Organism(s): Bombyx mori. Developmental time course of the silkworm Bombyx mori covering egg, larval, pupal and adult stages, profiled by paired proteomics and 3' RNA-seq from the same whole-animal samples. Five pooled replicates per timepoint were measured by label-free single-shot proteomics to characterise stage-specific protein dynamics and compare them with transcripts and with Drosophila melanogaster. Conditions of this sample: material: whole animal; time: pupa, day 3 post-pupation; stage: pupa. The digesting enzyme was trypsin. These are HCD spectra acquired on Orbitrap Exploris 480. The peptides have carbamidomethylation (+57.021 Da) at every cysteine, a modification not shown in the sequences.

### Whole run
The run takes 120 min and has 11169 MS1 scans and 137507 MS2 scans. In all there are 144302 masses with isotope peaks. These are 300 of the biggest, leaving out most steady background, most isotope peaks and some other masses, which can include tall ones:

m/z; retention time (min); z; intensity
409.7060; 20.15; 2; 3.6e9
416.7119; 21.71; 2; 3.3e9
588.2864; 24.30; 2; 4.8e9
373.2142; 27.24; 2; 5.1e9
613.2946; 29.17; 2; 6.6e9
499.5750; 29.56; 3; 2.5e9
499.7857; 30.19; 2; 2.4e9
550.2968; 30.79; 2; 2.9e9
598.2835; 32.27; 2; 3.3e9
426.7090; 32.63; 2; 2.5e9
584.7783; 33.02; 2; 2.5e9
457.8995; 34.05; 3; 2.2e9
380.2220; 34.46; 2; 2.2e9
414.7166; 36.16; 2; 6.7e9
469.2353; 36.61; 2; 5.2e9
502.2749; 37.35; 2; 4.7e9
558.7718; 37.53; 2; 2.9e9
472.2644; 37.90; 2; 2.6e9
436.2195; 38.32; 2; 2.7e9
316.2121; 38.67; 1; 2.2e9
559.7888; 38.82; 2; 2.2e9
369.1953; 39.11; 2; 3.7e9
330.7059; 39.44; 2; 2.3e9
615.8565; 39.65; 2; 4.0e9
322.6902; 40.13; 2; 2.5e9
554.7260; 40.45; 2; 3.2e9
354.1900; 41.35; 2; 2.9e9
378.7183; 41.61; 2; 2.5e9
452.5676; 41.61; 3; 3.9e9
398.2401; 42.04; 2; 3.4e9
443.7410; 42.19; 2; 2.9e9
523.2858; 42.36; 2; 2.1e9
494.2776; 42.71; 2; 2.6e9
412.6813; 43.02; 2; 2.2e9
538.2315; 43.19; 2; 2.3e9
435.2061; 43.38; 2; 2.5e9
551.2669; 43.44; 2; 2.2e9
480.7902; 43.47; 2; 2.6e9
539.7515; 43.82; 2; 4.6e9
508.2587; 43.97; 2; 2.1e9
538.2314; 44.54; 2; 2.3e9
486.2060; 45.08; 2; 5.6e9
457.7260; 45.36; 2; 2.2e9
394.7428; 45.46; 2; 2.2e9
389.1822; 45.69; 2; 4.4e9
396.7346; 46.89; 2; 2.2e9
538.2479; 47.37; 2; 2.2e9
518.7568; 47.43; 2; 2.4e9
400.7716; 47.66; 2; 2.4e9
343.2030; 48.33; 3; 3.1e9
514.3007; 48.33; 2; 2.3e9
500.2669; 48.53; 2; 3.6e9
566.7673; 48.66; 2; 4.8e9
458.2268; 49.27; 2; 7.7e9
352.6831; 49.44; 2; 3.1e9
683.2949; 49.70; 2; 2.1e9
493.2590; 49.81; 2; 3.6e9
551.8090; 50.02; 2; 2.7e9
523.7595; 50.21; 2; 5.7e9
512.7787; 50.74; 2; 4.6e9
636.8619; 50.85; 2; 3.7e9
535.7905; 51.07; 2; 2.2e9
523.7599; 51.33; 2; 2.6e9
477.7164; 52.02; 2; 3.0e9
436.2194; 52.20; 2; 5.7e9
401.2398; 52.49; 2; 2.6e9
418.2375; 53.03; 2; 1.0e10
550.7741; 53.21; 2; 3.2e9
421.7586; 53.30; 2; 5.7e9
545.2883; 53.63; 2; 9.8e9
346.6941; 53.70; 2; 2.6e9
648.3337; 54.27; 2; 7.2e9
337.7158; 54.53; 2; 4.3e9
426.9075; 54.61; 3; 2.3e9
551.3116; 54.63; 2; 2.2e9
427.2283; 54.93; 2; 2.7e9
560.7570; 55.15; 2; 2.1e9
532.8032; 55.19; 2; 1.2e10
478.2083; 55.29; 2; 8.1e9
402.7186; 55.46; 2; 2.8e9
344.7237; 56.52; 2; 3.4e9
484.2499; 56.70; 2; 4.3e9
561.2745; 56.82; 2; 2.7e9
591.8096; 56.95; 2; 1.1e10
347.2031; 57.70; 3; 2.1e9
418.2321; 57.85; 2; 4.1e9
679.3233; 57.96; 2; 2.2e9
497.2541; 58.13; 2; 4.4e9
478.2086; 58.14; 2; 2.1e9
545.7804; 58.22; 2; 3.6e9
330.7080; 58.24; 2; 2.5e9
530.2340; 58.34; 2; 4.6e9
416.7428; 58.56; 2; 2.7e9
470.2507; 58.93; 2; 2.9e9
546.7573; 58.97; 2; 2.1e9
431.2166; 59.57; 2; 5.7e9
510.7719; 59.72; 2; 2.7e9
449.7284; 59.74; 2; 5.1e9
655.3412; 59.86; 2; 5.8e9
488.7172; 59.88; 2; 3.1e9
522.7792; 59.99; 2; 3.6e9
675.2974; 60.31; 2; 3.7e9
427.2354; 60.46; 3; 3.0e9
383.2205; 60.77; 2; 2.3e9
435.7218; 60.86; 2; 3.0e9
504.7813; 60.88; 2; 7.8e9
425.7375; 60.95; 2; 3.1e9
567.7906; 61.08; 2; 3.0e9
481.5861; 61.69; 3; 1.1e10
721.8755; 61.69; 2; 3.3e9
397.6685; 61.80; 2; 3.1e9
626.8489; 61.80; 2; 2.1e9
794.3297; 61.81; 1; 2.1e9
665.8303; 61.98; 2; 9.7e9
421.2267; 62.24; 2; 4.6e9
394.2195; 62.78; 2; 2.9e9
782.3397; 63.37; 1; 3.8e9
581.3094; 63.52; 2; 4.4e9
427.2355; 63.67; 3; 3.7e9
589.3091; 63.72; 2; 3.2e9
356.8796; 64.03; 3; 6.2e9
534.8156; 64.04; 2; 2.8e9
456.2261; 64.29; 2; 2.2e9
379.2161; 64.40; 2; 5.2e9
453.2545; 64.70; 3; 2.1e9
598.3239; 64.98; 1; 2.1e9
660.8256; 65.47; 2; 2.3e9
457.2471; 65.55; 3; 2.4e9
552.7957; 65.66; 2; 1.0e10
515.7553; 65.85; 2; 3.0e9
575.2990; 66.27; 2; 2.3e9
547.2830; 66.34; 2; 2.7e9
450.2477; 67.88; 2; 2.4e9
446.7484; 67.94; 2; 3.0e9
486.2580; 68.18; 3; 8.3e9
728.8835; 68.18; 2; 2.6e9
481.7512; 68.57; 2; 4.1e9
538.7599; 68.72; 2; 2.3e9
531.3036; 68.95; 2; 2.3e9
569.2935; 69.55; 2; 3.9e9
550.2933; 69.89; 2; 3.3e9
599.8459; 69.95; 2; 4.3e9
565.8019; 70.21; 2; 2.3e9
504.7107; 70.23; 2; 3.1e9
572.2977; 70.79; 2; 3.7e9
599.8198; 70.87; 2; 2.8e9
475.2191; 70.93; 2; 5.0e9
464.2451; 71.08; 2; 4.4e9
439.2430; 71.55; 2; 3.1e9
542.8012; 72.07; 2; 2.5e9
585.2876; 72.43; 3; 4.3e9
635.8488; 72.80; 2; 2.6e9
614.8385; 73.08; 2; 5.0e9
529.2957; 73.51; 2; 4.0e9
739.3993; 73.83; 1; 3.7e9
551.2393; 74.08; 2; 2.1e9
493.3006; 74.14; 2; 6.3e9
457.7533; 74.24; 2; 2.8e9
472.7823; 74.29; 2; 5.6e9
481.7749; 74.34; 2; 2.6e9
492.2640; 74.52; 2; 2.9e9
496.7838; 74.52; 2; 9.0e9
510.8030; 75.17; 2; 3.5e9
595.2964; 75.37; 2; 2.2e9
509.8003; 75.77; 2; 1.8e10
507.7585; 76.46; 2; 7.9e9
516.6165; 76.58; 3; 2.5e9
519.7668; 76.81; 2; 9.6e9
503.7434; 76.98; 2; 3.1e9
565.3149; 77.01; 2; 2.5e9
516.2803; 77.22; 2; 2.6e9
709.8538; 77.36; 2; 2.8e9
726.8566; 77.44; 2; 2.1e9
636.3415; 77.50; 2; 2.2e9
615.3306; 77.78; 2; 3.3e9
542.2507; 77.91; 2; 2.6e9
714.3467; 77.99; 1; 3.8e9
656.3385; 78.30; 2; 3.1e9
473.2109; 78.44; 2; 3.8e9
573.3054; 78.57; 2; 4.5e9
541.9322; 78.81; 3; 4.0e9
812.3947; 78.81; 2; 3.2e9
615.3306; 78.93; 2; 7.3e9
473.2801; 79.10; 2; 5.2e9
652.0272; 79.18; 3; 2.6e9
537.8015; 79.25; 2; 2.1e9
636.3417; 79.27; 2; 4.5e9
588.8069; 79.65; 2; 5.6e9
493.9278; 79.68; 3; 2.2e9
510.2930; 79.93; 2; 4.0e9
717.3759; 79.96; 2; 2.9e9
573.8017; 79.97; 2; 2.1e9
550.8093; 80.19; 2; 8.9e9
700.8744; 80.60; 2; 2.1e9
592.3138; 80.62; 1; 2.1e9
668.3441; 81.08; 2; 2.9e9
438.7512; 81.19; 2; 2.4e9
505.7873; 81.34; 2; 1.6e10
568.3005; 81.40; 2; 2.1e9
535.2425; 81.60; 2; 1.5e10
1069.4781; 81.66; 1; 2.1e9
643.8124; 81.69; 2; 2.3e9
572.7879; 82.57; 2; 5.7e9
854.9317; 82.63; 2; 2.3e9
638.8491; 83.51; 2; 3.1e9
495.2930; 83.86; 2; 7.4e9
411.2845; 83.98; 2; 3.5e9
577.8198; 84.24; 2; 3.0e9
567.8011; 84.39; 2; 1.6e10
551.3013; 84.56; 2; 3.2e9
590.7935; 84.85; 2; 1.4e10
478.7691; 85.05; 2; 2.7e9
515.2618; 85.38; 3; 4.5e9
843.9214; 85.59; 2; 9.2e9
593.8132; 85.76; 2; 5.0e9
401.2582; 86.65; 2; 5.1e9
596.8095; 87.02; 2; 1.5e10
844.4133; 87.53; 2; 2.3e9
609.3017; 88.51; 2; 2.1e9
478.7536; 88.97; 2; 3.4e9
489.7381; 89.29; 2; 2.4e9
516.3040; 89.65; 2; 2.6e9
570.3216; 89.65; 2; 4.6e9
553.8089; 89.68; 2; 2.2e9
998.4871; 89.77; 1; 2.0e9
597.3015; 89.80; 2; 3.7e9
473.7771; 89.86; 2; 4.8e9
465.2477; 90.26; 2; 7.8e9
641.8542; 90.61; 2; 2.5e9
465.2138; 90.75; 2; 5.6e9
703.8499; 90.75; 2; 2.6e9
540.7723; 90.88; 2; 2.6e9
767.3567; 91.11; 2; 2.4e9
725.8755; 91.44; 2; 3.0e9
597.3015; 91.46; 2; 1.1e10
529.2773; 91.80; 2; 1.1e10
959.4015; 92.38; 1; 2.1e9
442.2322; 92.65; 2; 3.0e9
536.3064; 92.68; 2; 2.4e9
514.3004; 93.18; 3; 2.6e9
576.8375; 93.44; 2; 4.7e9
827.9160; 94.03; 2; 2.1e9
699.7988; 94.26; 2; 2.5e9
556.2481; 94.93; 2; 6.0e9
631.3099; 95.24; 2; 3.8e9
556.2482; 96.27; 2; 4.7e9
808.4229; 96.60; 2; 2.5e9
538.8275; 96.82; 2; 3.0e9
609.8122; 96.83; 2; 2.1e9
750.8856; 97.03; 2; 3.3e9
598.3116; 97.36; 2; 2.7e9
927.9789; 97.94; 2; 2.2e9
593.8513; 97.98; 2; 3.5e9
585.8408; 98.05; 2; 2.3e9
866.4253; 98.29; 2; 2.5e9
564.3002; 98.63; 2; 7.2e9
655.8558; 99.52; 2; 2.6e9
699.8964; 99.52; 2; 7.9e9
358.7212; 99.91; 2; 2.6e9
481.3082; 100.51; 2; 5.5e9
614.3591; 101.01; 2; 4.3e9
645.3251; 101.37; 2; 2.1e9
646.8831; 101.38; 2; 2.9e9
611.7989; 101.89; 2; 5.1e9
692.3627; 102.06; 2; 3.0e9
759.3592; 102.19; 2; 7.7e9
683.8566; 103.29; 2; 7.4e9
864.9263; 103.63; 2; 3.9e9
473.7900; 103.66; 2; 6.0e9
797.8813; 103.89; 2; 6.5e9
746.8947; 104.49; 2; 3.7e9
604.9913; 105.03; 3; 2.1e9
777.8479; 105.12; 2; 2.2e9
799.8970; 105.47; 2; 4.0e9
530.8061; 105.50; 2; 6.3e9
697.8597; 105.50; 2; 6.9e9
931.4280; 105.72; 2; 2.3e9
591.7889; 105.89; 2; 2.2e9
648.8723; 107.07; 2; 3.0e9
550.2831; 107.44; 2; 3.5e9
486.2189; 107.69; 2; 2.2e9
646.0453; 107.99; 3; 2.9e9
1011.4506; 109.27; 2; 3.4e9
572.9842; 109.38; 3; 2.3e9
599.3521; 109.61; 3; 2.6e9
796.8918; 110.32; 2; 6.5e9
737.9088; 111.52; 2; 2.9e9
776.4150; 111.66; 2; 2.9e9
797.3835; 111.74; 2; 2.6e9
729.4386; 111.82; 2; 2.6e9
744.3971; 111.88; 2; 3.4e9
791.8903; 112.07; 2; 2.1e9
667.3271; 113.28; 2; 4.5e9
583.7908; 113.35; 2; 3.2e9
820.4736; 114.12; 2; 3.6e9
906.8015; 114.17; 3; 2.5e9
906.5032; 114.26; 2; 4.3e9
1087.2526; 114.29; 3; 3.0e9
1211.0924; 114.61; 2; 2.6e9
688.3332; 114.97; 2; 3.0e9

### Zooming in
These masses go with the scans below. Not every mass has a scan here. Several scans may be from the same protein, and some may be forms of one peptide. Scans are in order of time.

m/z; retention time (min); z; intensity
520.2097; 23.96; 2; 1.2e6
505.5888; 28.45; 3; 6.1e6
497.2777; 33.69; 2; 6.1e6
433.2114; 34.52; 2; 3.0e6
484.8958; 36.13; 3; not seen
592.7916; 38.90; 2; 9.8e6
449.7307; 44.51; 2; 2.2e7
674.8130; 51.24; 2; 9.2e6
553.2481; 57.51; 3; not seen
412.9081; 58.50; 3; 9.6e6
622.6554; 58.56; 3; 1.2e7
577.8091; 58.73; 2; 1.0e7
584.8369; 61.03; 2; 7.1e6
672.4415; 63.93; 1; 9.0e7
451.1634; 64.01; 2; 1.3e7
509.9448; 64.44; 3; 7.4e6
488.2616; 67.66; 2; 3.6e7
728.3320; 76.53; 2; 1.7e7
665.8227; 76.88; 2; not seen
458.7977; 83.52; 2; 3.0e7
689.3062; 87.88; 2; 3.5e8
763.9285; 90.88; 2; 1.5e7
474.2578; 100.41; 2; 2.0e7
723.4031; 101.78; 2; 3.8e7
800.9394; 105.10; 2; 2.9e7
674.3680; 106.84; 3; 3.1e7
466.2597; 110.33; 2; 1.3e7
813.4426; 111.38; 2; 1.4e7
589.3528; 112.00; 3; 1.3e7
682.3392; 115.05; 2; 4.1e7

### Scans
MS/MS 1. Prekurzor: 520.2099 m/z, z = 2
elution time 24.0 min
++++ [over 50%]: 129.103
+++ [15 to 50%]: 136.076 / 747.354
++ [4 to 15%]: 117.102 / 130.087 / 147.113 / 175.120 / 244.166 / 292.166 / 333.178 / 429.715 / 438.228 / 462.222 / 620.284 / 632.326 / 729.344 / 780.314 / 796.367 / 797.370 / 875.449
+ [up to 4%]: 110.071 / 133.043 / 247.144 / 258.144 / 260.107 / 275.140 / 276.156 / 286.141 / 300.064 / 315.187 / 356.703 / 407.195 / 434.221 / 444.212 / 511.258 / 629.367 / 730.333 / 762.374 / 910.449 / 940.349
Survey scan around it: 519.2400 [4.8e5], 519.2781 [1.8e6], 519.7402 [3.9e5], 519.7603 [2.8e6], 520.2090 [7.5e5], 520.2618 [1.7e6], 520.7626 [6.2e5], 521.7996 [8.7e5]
Fragment assignments:
175.120 → y1+
434.221 → y3+
620.284 → y5+
780.314 → y6+
940.349 → y7+
260.107 → b2+
133.043 → immonium C(cam)
Ranking:
  VCCGECVR (85%)
Protein: EGF-like domain-containing protein (A0A8R2R9B0)

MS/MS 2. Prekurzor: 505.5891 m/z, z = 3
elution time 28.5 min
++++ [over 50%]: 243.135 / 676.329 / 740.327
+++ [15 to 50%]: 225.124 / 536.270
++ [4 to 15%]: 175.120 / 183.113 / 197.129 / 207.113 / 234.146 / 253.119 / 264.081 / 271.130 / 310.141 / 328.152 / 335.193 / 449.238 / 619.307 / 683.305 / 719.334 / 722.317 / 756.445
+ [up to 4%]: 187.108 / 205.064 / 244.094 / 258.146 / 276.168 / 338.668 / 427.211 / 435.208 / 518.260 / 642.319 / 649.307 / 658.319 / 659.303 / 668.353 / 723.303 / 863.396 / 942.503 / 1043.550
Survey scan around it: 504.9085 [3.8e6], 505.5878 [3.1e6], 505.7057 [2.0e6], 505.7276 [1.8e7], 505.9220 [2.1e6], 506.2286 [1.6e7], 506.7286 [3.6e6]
Fragment assignments:
756.445 → y6+
942.503 → y8+
1043.550 → y9+
258.146 → y2-NH3+
642.319 → y11-NH3++
187.108 → a2+
Ranking:
  VDQETGEPIRDQK (90%)
Protein: Very long-chain fatty acid transport protein (A0A8R2AME9)

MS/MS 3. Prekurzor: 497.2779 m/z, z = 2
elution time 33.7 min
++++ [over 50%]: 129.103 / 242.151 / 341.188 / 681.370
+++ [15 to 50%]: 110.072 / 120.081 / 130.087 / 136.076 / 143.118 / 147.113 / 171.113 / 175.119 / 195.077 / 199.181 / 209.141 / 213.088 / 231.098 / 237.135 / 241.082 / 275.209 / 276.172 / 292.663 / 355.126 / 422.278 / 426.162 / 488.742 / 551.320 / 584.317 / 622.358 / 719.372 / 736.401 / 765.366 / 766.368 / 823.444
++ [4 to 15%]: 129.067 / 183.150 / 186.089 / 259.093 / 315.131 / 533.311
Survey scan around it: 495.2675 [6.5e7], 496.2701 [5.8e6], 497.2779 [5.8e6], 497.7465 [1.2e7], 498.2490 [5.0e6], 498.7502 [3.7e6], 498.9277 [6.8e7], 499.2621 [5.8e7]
Fragment assignments:
175.119 → y1+
584.317 → y6+
292.663 → y6++
681.370 → y7+
341.188 → y7++
823.444 → y9+
171.113 → b2+
242.151 → b3+
143.118 → a2+
Ranking:
  VAAAPPGPASR (99%)
Protein: AP-3 complex subunit delta (A0A8R2M0M0)

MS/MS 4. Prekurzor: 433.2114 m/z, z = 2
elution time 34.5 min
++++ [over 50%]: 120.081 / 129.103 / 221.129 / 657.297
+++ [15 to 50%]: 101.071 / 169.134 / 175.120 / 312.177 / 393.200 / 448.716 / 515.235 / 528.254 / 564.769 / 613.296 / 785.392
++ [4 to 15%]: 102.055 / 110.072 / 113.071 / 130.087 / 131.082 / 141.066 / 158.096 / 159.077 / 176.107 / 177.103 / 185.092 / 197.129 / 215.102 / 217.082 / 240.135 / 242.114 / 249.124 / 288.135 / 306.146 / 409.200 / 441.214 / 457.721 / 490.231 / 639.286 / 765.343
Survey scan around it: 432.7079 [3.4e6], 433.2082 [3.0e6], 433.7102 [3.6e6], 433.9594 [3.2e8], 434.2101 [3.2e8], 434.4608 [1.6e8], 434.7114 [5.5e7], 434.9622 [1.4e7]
Fragment assignments: no assignments
Ranking: not identified

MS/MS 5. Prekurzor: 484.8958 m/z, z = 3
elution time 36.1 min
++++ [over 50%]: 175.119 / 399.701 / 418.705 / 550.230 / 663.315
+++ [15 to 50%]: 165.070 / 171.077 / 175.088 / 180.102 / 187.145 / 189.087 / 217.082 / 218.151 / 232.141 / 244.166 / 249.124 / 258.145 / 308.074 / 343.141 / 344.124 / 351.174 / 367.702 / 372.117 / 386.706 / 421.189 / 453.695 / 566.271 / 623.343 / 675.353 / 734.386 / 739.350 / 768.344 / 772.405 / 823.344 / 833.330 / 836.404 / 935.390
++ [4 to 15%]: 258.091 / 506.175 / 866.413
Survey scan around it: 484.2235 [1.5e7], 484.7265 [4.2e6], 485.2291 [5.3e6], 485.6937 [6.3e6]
Fragment assignments:
175.119 → y1+
935.390 → y7+
Ranking:
  LKEFSDEYHER (30%)
  MSSKIDCNARDR (10%)
Protein: Hemolin (A0A8R2QR85), if the peptide is right
Probable second peptide in the scan: M[+15.9949]CIEMDR, 2+, precursor 485.69. Ions: b2+ 308.074, y3+ 421.189, y4+ 550.230, y5+ 663.315, y6+ 823.344

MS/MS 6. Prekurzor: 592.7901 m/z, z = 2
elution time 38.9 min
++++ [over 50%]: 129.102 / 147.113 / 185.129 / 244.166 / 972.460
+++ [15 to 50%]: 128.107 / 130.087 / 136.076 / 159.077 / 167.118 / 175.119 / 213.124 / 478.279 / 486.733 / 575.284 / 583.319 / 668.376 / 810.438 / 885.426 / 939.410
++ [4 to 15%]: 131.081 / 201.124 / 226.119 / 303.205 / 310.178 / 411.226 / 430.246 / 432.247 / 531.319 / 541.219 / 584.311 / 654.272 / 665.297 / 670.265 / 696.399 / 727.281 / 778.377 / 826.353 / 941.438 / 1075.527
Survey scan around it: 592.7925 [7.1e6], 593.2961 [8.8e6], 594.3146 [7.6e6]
Fragment assignments:
147.113 → y1+
310.178 → y2+
411.226 → y3+
583.319 → y5+
696.399 → y6+
810.438 → y7+
159.077 → b2+
129.102 → y1-H2O+
130.087 → y1-NH3+
131.081 → a2+
136.076 → immonium Y
Ranking:
  TGSENITATYK (90%)
Protein: non-specific protein-tyrosine kinase (A0A8R1WH30)

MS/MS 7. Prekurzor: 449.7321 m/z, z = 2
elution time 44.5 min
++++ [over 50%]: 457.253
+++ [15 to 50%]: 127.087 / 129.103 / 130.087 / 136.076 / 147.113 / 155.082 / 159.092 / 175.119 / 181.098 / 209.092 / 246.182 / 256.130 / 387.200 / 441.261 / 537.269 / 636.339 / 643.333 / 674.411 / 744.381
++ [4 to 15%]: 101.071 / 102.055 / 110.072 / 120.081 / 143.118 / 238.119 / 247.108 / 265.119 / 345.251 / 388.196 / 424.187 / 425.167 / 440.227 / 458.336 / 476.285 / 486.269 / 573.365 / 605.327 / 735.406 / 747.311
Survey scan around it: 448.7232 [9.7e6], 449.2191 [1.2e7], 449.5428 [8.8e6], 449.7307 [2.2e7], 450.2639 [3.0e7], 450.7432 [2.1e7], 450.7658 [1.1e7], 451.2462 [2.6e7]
Fragment assignments:
175.119 → y1+
457.253 → y4+
643.333 → y5+
744.381 → y6+
155.082 → b2+
256.130 → b3+
440.227 → y4-NH3+
238.119 → b3-H2O+
127.087 → a2+
159.092 → immonium W
Ranking:
  GPTWPNAR (98%)
Protein: EGF-like domain-containing protein (A0A8R2R9B0)

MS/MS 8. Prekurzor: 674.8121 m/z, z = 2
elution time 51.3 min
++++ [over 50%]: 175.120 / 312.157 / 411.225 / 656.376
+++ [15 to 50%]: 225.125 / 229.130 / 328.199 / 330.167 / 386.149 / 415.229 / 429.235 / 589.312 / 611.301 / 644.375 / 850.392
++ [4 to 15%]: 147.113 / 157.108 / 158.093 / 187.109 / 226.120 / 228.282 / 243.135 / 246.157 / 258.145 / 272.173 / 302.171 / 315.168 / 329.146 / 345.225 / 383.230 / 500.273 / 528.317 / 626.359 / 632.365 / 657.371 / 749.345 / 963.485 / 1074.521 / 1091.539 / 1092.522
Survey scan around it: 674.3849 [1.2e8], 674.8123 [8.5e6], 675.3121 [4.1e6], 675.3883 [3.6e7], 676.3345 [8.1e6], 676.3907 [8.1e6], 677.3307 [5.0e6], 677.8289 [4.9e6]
Fragment assignments:
175.120 → y1+
589.312 → y5+
749.345 → y6+
850.392 → y7+
963.485 → y8+
1091.539 → y9+
386.149 → b3+
157.108 → y1-H2O+
158.093 → y1-NH3+
1074.521 → y9-NH3+
Ranking:
  CPQITCPPGYR (99%)
Protein: EGF-like domain-containing protein (A0A8R2R9B0)

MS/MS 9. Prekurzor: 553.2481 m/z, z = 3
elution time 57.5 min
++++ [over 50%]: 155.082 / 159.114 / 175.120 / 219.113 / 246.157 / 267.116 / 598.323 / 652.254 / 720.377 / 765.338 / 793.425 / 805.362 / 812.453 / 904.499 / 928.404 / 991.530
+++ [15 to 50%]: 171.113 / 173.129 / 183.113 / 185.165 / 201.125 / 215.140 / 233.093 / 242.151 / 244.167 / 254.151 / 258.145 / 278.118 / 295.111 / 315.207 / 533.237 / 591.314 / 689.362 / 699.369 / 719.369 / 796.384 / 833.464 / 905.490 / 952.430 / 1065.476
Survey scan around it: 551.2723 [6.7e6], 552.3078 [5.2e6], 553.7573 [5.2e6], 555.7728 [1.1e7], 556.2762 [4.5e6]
Fragment assignments:
175.120 → y1+
652.254 → y5+
765.338 → y6+
928.404 → y7+
1065.476 → y8+
533.237 → y8++
278.118 → b2+
Ranking:
  YNATAAHYIGEMCR isolated at M+1 (90%)
Protein: Very long-chain fatty acid transport protein (A0A8R2AME9)

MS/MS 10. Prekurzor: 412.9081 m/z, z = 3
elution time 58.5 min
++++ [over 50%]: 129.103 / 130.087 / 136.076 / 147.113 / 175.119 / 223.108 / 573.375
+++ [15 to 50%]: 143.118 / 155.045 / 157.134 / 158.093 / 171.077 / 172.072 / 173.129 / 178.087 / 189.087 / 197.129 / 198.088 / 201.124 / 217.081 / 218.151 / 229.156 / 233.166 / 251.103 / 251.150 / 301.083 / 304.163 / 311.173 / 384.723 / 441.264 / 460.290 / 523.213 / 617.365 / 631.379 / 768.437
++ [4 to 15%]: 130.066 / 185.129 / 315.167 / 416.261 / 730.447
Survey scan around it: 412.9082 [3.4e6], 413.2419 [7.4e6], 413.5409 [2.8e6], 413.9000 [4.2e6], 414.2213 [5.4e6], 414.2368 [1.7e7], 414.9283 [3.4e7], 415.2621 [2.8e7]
Fragment assignments:
147.113 → y1+
218.151 → y2+
631.379 → y6+
768.437 → y7+
384.723 → y7++
441.264 → y8++
172.072 → b2+
129.103 → y1-H2O+
130.087 → y1-NH3+
201.124 → y2-NH3+
155.045 → b2-NH3+
315.167 → int(SIN)
Ranking:
  GNALLHSINVAK (99%)
Protein: Very long-chain fatty acid transport protein (A0A8R2AME9)

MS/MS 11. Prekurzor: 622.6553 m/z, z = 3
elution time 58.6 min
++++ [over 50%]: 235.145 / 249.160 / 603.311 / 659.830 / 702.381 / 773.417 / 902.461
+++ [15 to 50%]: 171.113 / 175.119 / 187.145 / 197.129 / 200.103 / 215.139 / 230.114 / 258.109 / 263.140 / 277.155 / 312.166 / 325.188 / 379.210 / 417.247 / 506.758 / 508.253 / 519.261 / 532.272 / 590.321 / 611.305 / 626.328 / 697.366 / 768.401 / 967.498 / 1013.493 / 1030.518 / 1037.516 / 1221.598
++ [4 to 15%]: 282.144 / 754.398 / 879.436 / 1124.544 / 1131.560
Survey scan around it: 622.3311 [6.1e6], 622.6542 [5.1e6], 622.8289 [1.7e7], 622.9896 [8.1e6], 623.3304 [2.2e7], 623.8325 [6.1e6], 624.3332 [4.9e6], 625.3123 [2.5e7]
Fragment assignments:
175.119 → y1+
754.398 → y6+
1037.516 → y9+
519.261 → y9++
1124.544 → y10+
1221.598 → y11+
611.305 → y11++
659.830 → y12++
263.140 → b2+
235.145 → a2+
282.144 → int(PPS)
Ranking:
  YVLATPPSPADTQHNVR (90%)
Protein: Very long-chain fatty acid transport protein (A0A8R2AME9)
Probable second peptide in the scan: LTQEAVADLER, 2+, precursor 622.83. Ions: b2+ 215.139, y3+ 417.247, y4+ 532.272, y5+ 603.311, y6+ 702.381, y7+ 773.417, y8+ 902.461, y9+ 1030.518, y10+ 1131.560

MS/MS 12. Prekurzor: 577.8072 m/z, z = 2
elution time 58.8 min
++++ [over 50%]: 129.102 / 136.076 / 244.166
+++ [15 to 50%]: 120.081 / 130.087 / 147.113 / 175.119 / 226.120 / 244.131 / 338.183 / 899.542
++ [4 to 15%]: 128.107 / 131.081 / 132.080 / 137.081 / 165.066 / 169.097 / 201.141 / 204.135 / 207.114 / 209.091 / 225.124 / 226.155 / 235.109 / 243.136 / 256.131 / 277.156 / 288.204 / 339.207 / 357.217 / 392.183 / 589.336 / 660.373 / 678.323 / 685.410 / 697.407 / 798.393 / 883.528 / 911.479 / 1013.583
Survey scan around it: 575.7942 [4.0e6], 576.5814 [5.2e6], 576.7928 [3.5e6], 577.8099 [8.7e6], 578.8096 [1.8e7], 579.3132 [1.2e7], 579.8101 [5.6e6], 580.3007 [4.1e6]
Fragment assignments:
147.113 → y1+
244.166 → y2+
798.393 → y6+
911.479 → y7+
244.131 → b2+
357.217 → b3+
129.102 → y1-H2O+
130.087 → y1-NH3+
226.155 → y2-H2O+
226.120 → b2-H2O+
339.207 → b3-H2O+
277.156 → int(LY)
392.183 → int(YLD)
136.076 → immonium Y
137.081 → immonium Y 13C
Ranking:
  DKLYYLDPK (99%)
Protein: Very long-chain fatty acid transport protein (A0A8R2AME9)

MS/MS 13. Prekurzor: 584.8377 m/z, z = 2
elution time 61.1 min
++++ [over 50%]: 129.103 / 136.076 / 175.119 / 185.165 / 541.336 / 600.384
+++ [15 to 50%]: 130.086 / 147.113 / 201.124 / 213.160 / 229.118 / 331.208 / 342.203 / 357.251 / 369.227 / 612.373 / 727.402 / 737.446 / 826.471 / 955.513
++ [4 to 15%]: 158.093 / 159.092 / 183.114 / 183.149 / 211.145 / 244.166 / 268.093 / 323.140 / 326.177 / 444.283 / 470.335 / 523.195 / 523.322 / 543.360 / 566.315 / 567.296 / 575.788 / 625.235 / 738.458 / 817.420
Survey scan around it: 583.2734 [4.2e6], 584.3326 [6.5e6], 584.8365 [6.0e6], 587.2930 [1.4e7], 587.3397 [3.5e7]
Fragment assignments:
147.113 → y1+
444.283 → y4+
541.336 → y5+
612.373 → y6+
727.402 → y7+
826.471 → y8+
955.513 → y9+
213.160 → b2+
342.203 → b3+
129.103 → y1-H2O+
130.086 → y1-NH3+
523.322 → y5-H2O+
185.165 → a2+
183.114 → int(TV-H2O)
201.124 → int(TV)
229.118 → int(VE)
Ranking:
  LVEVDAPPTVK isolated at M+1 (99%)
Protein: EGF-like domain-containing protein (A0A8R2R9B0)

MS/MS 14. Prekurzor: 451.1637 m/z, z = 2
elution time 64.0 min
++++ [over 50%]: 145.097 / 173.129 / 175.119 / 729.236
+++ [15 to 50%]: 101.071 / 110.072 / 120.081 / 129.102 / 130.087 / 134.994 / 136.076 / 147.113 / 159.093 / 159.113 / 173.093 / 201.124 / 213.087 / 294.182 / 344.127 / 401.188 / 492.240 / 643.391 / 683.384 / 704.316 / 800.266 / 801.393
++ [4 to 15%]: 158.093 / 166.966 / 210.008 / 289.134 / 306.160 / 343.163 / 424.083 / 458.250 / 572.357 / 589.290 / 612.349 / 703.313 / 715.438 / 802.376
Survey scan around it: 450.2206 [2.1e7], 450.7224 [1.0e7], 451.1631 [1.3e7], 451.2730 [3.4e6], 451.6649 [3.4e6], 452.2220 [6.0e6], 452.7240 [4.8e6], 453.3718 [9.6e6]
Fragment assignments: no assignments
Ranking: unidentified

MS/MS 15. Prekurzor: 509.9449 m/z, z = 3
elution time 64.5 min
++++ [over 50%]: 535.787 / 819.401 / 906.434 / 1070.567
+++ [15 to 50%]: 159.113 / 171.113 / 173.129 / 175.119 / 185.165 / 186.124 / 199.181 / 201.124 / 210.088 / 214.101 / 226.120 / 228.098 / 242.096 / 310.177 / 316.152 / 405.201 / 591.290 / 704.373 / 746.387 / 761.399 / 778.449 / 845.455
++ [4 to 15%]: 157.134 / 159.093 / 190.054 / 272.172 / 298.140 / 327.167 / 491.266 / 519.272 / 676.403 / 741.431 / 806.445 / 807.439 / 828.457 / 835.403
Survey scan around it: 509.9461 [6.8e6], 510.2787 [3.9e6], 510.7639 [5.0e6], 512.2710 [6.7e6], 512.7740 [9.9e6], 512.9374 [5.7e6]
Fragment assignments:
310.177 → y2+
746.387 → y6+
845.455 → y7+
1070.567 → y9+
535.787 → y9++
171.113 → b2+
519.272 → int(PQVGH)
Ranking:
  LGTSVPQVGHLEYK (90%)
Protein: Hemolin (A0A8R2QR85)

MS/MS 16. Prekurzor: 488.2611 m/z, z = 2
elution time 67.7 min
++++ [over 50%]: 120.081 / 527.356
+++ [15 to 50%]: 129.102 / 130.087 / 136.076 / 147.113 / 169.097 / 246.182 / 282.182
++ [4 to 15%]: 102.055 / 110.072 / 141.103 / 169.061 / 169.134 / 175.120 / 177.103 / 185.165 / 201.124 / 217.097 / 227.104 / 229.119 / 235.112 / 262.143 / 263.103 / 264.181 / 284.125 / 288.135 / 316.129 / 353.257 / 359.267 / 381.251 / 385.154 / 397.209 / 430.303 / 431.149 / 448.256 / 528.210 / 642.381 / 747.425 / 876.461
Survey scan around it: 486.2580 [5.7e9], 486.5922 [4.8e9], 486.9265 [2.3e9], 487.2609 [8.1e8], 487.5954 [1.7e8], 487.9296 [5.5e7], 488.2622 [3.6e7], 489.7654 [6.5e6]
Fragment assignments:
147.113 → y1+
246.182 → y2+
359.267 → y3+
430.303 → y4+
527.356 → y5+
264.181 → y5++
642.381 → y6+
129.102 → y1-H2O+
130.087 → y1-NH3+
169.061 → b2-H2O+
316.129 → b3-H2O+
528.210 → b5-H2O+
102.055 → a1+
141.103 → int(PA-CO)
169.097 → int(PA)
263.103 → int(FD)
282.182 → int(PAL)
284.125 → int(DPA)
381.251 → int(PALV)
397.209 → int(DPAL)
120.081 → immonium F
Ranking:
  EGFDPALVK (99%)
Protein: Very long-chain fatty acid transport protein (A0A8R2AME9)

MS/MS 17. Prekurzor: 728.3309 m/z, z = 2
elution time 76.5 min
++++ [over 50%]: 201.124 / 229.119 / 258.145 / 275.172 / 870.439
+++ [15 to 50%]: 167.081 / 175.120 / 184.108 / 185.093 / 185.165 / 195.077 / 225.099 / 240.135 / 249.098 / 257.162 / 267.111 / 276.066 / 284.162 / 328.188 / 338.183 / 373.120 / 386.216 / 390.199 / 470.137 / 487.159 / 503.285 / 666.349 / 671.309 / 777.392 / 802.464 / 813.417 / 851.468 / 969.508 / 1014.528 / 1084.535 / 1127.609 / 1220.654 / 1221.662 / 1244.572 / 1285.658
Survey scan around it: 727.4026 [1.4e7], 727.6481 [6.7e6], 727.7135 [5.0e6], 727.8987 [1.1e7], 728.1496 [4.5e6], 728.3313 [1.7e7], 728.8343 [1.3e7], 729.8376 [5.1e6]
Fragment assignments:
275.172 → y2+
390.199 → y3+
503.285 → y4+
666.349 → y5+
813.417 → y6+
870.439 → y7+
969.508 → y8+
1084.535 → y9+
1244.572 → y10+
671.309 → y11++
487.159 → b4+
257.162 → y2-H2O+
258.145 → y2-NH3+
195.077 → b2-NH3+
470.137 → b4-NH3+
184.108 → a2+
201.124 → int(LD-CO)
229.119 → int(LD)
276.066 → int(CD)
373.120 → int(PCD)
Ranking:
  NPCDVGFYLDQK (99%)
Protein: EGF-like domain-containing protein (A0A8R2R9B0)

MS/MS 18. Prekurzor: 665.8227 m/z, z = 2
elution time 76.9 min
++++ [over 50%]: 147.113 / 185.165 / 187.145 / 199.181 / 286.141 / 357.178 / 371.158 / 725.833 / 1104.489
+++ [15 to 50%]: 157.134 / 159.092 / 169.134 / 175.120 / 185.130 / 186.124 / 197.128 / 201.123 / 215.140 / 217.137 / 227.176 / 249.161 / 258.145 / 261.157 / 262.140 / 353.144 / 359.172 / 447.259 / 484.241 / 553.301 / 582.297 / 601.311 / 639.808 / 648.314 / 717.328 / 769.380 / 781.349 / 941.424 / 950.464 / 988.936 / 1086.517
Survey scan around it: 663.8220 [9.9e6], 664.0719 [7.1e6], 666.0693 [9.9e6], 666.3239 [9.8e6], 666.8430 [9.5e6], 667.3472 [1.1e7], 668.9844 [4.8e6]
Fragment assignments:
147.113 → y1+
553.301 → y5+
1086.517 → y10+
781.349 → y7-H2O+
484.241 → y9-H2O++
217.137 → a2+
Ranking:
  IMTSVDMTGTFK (90%)
Protein: a variant or close relative of Very long-chain fatty acid transport protein (A0A8R2AME9)

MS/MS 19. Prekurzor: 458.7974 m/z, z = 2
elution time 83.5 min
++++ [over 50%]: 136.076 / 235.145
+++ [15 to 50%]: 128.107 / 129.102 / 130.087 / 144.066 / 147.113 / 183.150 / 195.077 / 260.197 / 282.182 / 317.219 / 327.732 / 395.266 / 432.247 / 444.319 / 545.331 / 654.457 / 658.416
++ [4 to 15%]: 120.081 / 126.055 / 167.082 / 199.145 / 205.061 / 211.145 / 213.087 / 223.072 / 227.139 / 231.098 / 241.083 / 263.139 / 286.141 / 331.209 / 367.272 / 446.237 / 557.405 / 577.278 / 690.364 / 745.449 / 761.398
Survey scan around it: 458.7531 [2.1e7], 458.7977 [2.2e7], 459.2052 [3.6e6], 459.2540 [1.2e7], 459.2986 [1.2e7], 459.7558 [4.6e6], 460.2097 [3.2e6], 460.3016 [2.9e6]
Fragment assignments:
147.113 → y1+
260.197 → y2+
444.319 → y4+
557.405 → y5+
654.457 → y6+
327.732 → y6++
263.139 → b2+
129.102 → y1-H2O+
130.087 → y1-NH3+
235.145 → a2+
183.150 → int(PI-CO)
211.145 → int(PI)
282.182 → int(PIA)
395.266 → int(PIAI)
136.076 → immonium Y
Ranking:
  VYPIAIIK (65%)
  VYPIAILK (30%)
Protein: Very long-chain fatty acid transport protein (A0A8R2AME9)

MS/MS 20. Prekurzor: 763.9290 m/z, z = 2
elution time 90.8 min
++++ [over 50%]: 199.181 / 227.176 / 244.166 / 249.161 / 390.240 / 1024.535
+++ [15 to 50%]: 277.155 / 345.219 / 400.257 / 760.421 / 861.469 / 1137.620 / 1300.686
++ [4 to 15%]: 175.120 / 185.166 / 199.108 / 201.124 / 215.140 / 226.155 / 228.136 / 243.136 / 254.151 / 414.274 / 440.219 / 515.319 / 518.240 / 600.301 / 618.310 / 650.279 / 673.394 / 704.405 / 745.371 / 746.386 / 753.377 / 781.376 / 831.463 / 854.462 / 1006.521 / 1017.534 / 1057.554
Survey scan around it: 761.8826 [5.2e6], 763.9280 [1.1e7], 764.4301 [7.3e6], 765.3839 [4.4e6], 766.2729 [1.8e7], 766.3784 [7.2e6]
Fragment assignments:
244.166 → y2+
414.274 → y4+
515.319 → y5+
673.394 → y7+
760.421 → y8+
861.469 → y9+
1024.535 → y10+
1137.620 → y11+
1300.686 → y12+
227.176 → b2+
390.240 → b3+
854.462 → b7+
226.155 → y2-H2O+
1006.521 → y10-H2O+
199.181 → a2+
249.161 → int(LY-CO)
277.155 → int(LY)
440.219 → int(YIY)
Ranking:
  LLYIYTSGTTGLPK (99%)
Protein: Very long-chain fatty acid transport protein (A0A8R2AME9)

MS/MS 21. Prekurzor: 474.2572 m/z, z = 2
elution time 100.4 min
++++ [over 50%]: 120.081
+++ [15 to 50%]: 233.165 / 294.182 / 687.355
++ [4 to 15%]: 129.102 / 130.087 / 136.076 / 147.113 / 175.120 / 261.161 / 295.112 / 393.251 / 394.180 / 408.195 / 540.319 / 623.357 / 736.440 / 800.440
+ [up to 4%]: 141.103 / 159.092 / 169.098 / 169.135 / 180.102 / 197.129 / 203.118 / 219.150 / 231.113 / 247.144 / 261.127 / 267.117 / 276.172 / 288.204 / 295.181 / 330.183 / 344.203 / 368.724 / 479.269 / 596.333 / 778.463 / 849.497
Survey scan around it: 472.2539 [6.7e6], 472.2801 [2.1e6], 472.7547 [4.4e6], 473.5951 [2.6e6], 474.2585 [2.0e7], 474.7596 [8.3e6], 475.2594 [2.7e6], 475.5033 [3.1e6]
Fragment assignments:
147.113 → y1+
294.182 → y2+
393.251 → y3+
540.319 → y4+
687.355 → y5+
800.440 → y6+
261.161 → b2+
408.195 → b3+
129.102 → y1-H2O+
130.087 → y1-NH3+
276.172 → y2-H2O+
623.357 → y5-CH4SO+
736.440 → y6-CH4SO+
233.165 → a2+
219.150 → int(FV-CO)
247.144 → int(FV)
261.127 → int(LM[+15.9949])
267.117 → int(M[+15.9949]F-CO)
295.112 → int(M[+15.9949]F)
394.180 → int(M[+15.9949]FV)
120.081 → immonium F
Ranking:
  FLM[+15.9949]FVFK (99%)
Protein: Hemolin (A0A8R2QR85)

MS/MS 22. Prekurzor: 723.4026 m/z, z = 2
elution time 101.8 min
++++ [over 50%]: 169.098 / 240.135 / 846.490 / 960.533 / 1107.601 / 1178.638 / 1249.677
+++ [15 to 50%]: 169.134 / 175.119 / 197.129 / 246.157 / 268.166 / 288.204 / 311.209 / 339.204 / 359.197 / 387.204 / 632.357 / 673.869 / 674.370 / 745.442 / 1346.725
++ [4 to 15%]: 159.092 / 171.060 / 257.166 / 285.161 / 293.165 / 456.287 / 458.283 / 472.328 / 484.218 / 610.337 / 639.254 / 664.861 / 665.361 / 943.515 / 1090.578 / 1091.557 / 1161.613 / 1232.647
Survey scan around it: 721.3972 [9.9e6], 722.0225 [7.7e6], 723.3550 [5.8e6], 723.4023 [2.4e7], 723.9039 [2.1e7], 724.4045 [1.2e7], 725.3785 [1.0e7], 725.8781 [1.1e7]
Fragment assignments:
175.119 → y1+
246.157 → y2+
472.328 → y4+
632.357 → y5+
745.442 → y6+
846.490 → y7+
960.533 → y8+
1107.601 → y9+
1178.638 → y10+
1249.677 → y11+
1346.725 → y12+
673.869 → y12++
197.129 → b2+
268.166 → b3+
339.204 → b4+
1090.578 → y9-NH3+
1161.613 → y10-NH3+
1232.647 → y11-NH3+
664.861 → y12-H2O++
665.361 → y12-NH3++
169.134 → a2+
311.209 → a4+
169.098 → int(PA)
240.135 → int(PAA)
387.204 → int(LCI)
674.370 → y12++ 13C
Ranking:
  VPAAFNTLCIIAR (99%)
Protein: EGF-like domain-containing protein (A0A8R2R9B0)

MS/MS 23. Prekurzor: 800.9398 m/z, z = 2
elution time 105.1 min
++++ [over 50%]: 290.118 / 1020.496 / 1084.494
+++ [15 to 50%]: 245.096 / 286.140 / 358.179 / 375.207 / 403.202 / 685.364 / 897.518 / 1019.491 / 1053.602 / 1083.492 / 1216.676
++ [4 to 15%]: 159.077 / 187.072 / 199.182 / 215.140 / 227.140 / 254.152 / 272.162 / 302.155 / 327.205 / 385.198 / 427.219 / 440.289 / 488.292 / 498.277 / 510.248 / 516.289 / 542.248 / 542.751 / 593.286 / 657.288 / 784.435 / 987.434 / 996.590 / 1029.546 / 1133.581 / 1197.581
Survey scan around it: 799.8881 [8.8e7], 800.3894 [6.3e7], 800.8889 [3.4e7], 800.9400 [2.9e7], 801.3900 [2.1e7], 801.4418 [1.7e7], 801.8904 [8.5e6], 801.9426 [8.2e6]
Fragment assignments:
685.364 → y6+
784.435 → y7+
897.518 → y8+
996.590 → y9+
1053.602 → y10+
1216.676 → y11+
187.072 → b2+
286.140 → b3+
159.077 → a2+
Ranking:
  DAVVYGVLVPNIEGR (99%)
Protein: Very long-chain fatty acid transport protein (A0A8R2AME9)
Probable second peptide in the scan: TGMLLPTLDM[+15.9949]TMMK, 2+, precursor 799.89. Ions: b3+ 290.118, b4+ 403.202, b5+ 516.289, y9+ 1083.492

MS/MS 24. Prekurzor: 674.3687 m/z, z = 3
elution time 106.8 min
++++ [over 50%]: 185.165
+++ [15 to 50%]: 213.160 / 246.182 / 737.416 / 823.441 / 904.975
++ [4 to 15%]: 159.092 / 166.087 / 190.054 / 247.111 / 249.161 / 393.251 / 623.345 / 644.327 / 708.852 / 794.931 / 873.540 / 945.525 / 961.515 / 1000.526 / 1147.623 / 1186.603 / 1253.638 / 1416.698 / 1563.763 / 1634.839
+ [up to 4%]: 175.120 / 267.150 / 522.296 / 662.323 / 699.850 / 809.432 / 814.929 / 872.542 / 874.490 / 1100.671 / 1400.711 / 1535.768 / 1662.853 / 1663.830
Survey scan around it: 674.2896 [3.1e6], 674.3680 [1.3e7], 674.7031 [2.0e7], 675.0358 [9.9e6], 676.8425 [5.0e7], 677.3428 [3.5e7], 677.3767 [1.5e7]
Fragment assignments:
246.182 → y2+
393.251 → y3+
522.296 → y4+
623.345 → y5+
809.432 → y6+
1147.623 → y9+
737.416 → y12++
794.931 → y13++
823.441 → y14++
904.975 → y15++
961.515 → y16++
213.160 → b2+
874.490 → b8+
814.929 → b14++
185.165 → a2+
159.092 → immonium W
Ranking:
  VIYGN[+0.9840]GLRPQIWTEFVK (99%)
Protein: Very long-chain fatty acid transport protein (A0A8R2AME9)

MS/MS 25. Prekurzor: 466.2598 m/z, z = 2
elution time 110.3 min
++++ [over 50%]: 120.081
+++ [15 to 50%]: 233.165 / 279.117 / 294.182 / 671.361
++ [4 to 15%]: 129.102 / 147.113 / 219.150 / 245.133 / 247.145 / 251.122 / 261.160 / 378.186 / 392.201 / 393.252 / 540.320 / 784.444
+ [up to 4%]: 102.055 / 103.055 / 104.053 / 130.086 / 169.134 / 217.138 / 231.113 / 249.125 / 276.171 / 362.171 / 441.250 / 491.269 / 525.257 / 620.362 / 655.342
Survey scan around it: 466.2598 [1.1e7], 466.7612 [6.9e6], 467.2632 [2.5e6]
Compared with scan 21, the neutral mass is about 15.99 Da lighter. Recurring here: scan 21's b2+, y1+, y2+, y3+ and y4+. Moved by the same mass: that scan's b3+ to 392.201, y5+ to 671.361, y6+ to 784.444.
Fragment assignments:
147.113 → y1+
294.182 → y2+
393.252 → y3+
540.320 → y4+
671.361 → y5+
784.444 → y6+
261.160 → b2+
392.201 → b3+
129.102 → y1-H2O+
130.086 → y1-NH3+
276.171 → y2-H2O+
233.165 → a2+
217.138 → int(LM-CO)
219.150 → int(FV-CO)
245.133 → int(LM)
247.145 → int(FV)
251.122 → int(MF-CO)
279.117 → int(MF)
378.186 → int(MFV)
491.269 → int(LMFV)
525.257 → int(MFVF)
104.053 → immonium M
120.081 → immonium F
Ranking:
  FLMFVFK (99%)
Protein: Hemolin (A0A8R2QR85)

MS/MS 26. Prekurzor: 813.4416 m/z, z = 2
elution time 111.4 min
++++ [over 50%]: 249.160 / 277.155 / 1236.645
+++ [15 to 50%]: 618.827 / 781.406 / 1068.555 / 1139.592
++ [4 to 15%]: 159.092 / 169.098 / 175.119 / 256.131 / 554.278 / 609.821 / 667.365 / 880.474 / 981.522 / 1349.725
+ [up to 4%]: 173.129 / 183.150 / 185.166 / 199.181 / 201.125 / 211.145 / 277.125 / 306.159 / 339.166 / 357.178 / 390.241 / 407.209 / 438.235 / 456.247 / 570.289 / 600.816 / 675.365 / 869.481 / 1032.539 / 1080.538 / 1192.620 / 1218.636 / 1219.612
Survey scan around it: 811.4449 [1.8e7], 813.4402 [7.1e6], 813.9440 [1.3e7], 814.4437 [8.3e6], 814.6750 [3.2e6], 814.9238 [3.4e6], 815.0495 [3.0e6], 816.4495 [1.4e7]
Fragment assignments:
175.119 → y1+
306.159 → y2+
407.209 → y3+
554.278 → y4+
667.365 → y5+
781.406 → y6+
880.474 → y7+
981.522 → y8+
1068.555 → y9+
1139.592 → y10+
1236.645 → y11+
618.827 → y11++
1349.725 → y12+
675.365 → y12++
277.155 → b2+
390.241 → b3+
1218.636 → y11-H2O+
1219.612 → y11-NH3+
609.821 → y11-H2O++
249.160 → a2+
169.098 → int(PA)
173.129 → int(TV-CO)
183.150 → int(IP-CO)
201.125 → int(TV)
211.145 → int(IP)
256.131 → int(PAS)
357.178 → int(PAST)
456.247 → int(PASTV)
570.289 → int(PASTVN)
Ranking:
  LYIPASTVNLFTMR (99%)
Protein: EGF-like domain-containing protein (A0A8R2R9B0)

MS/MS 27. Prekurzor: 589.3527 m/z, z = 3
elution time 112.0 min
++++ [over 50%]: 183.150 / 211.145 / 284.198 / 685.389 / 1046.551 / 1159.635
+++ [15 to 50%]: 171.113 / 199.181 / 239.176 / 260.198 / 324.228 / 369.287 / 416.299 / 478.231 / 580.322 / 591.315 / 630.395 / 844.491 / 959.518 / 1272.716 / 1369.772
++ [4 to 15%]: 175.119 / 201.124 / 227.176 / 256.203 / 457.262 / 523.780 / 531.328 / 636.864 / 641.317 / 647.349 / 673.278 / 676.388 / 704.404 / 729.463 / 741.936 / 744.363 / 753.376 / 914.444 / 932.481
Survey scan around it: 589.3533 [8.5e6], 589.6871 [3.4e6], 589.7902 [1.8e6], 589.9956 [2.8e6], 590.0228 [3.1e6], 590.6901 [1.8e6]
Fragment assignments:
175.119 → y1+
416.299 → y3+
531.328 → y4+
630.395 → y5+
729.463 → y6+
844.491 → y7+
959.518 → y8+
1046.551 → y9+
523.780 → y9++
1159.635 → y10+
580.322 → y10++
1272.716 → y11+
636.864 → y11++
1369.772 → y12+
685.389 → y12++
741.936 → y13++
171.113 → b2+
284.198 → b3+
676.388 → y12-H2O++
256.203 → a3+
183.150 → int(IP-CO)
199.181 → int(LI-CO)
201.124 → int(IS)
211.145 → int(IP)
227.176 → int(LI)
324.228 → int(LIP)
641.317 → int(PLISDD)
Ranking:
  IGLIPLISDDVVDKIR (99%)
Protein: DNA-directed RNA polymerase II subunit RPB3 (732923, Q1HQ43)

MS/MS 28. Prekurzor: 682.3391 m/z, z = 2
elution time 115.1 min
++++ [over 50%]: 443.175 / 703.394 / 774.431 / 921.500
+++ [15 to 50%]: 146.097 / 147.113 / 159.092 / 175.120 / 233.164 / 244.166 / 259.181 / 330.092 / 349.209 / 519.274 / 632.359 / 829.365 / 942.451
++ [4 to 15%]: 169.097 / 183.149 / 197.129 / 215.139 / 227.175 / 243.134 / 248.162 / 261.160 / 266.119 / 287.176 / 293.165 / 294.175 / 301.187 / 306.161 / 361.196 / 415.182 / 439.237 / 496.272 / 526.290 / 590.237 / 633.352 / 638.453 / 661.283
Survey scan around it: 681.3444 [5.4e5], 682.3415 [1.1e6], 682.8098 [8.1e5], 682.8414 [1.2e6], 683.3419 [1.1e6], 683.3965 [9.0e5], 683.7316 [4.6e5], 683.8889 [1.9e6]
Fragment assignments: no assignments
Ranking: not identified

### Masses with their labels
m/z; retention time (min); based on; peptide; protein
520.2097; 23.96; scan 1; VCCGECVR; EGF-like domain-containing protein (A0A8R2R9B0)
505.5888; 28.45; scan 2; VDQETGEPIRDQK; Very long-chain fatty acid transport protein (A0A8R2AME9)
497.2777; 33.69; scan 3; VAAAPPGPASR; AP-3 complex subunit delta (A0A8R2M0M0)
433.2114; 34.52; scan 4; no label; -
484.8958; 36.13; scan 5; LKEFSDEYHER (only a guess); Hemolin (A0A8R2QR85), if the peptide is right
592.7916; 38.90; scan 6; TGSENITATYK; non-specific protein-tyrosine kinase (A0A8R1WH30)
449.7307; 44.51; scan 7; GPTWPNAR; EGF-like domain-containing protein (A0A8R2R9B0)
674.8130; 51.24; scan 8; CPQITCPPGYR; EGF-like domain-containing protein (A0A8R2R9B0)
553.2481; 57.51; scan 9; YNATAAHYIGEMCR isolated at M+1; Very long-chain fatty acid transport protein (A0A8R2AME9)
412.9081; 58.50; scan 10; GNALLHSINVAK; Very long-chain fatty acid transport protein (A0A8R2AME9)
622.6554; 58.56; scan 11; YVLATPPSPADTQHNVR; Very long-chain fatty acid transport protein (A0A8R2AME9)
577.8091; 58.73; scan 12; DKLYYLDPK; Very long-chain fatty acid transport protein (A0A8R2AME9)
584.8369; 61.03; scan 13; LVEVDAPPTVK isolated at M+1; EGF-like domain-containing protein (A0A8R2R9B0)
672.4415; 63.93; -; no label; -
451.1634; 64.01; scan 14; no label; -
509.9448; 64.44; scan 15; LGTSVPQVGHLEYK; Hemolin (A0A8R2QR85)
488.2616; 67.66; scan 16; EGFDPALVK; Very long-chain fatty acid transport protein (A0A8R2AME9)
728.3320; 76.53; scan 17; NPCDVGFYLDQK; EGF-like domain-containing protein (A0A8R2R9B0)
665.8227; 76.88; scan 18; IMTSVDMTGTFK; a variant or close relative of Very long-chain fatty acid transport protein (A0A8R2AME9)
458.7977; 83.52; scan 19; VYPIAIIK (I or L uncertain); Very long-chain fatty acid transport protein (A0A8R2AME9)
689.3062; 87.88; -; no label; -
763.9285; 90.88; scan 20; LLYIYTSGTTGLPK; Very long-chain fatty acid transport protein (A0A8R2AME9)
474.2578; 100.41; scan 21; FLM[+15.9949]FVFK; Hemolin (A0A8R2QR85)
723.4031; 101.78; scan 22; VPAAFNTLCIIAR; EGF-like domain-containing protein (A0A8R2R9B0)
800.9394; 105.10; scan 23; DAVVYGVLVPNIEGR; Very long-chain fatty acid transport protein (A0A8R2AME9)
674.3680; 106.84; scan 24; VIYGN[+0.9840]GLRPQIWTEFVK; Very long-chain fatty acid transport protein (A0A8R2AME9)
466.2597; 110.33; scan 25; FLMFVFK; Hemolin (A0A8R2QR85)
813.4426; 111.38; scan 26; LYIPASTVNLFTMR; EGF-like domain-containing protein (A0A8R2R9B0)
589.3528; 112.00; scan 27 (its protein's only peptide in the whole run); IGLIPLISDDVVDKIR; DNA-directed RNA polymerase II subunit RPB3 (Q1HQ43) (rests on one peptide)
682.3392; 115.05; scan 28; no label; -

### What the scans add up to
- Scans 1, 7, 8, 13, 17, 22 and 26: 7 peptides of EGF-like domain-containing protein (A0A8R2R9B0). These scans cover residues 59-71, 107-114, 1019-1030, 1350-1360, 1399-1420 and 1427-1437 of its 1499 residues.
- Scans 2, 9, 10, 11, 12, 16, 18, 19, 20, 23 and 24: 11 peptides of Very long-chain fatty acid transport protein (A0A8R2AME9) or of its close relatives.
- Scans 15, 21 and 25: 2 peptides of Hemolin (A0A8R2QR85). These scans cover residues 6405-6418 and 6484-6490 of its 6578 residues. Scan 5 may belong here too.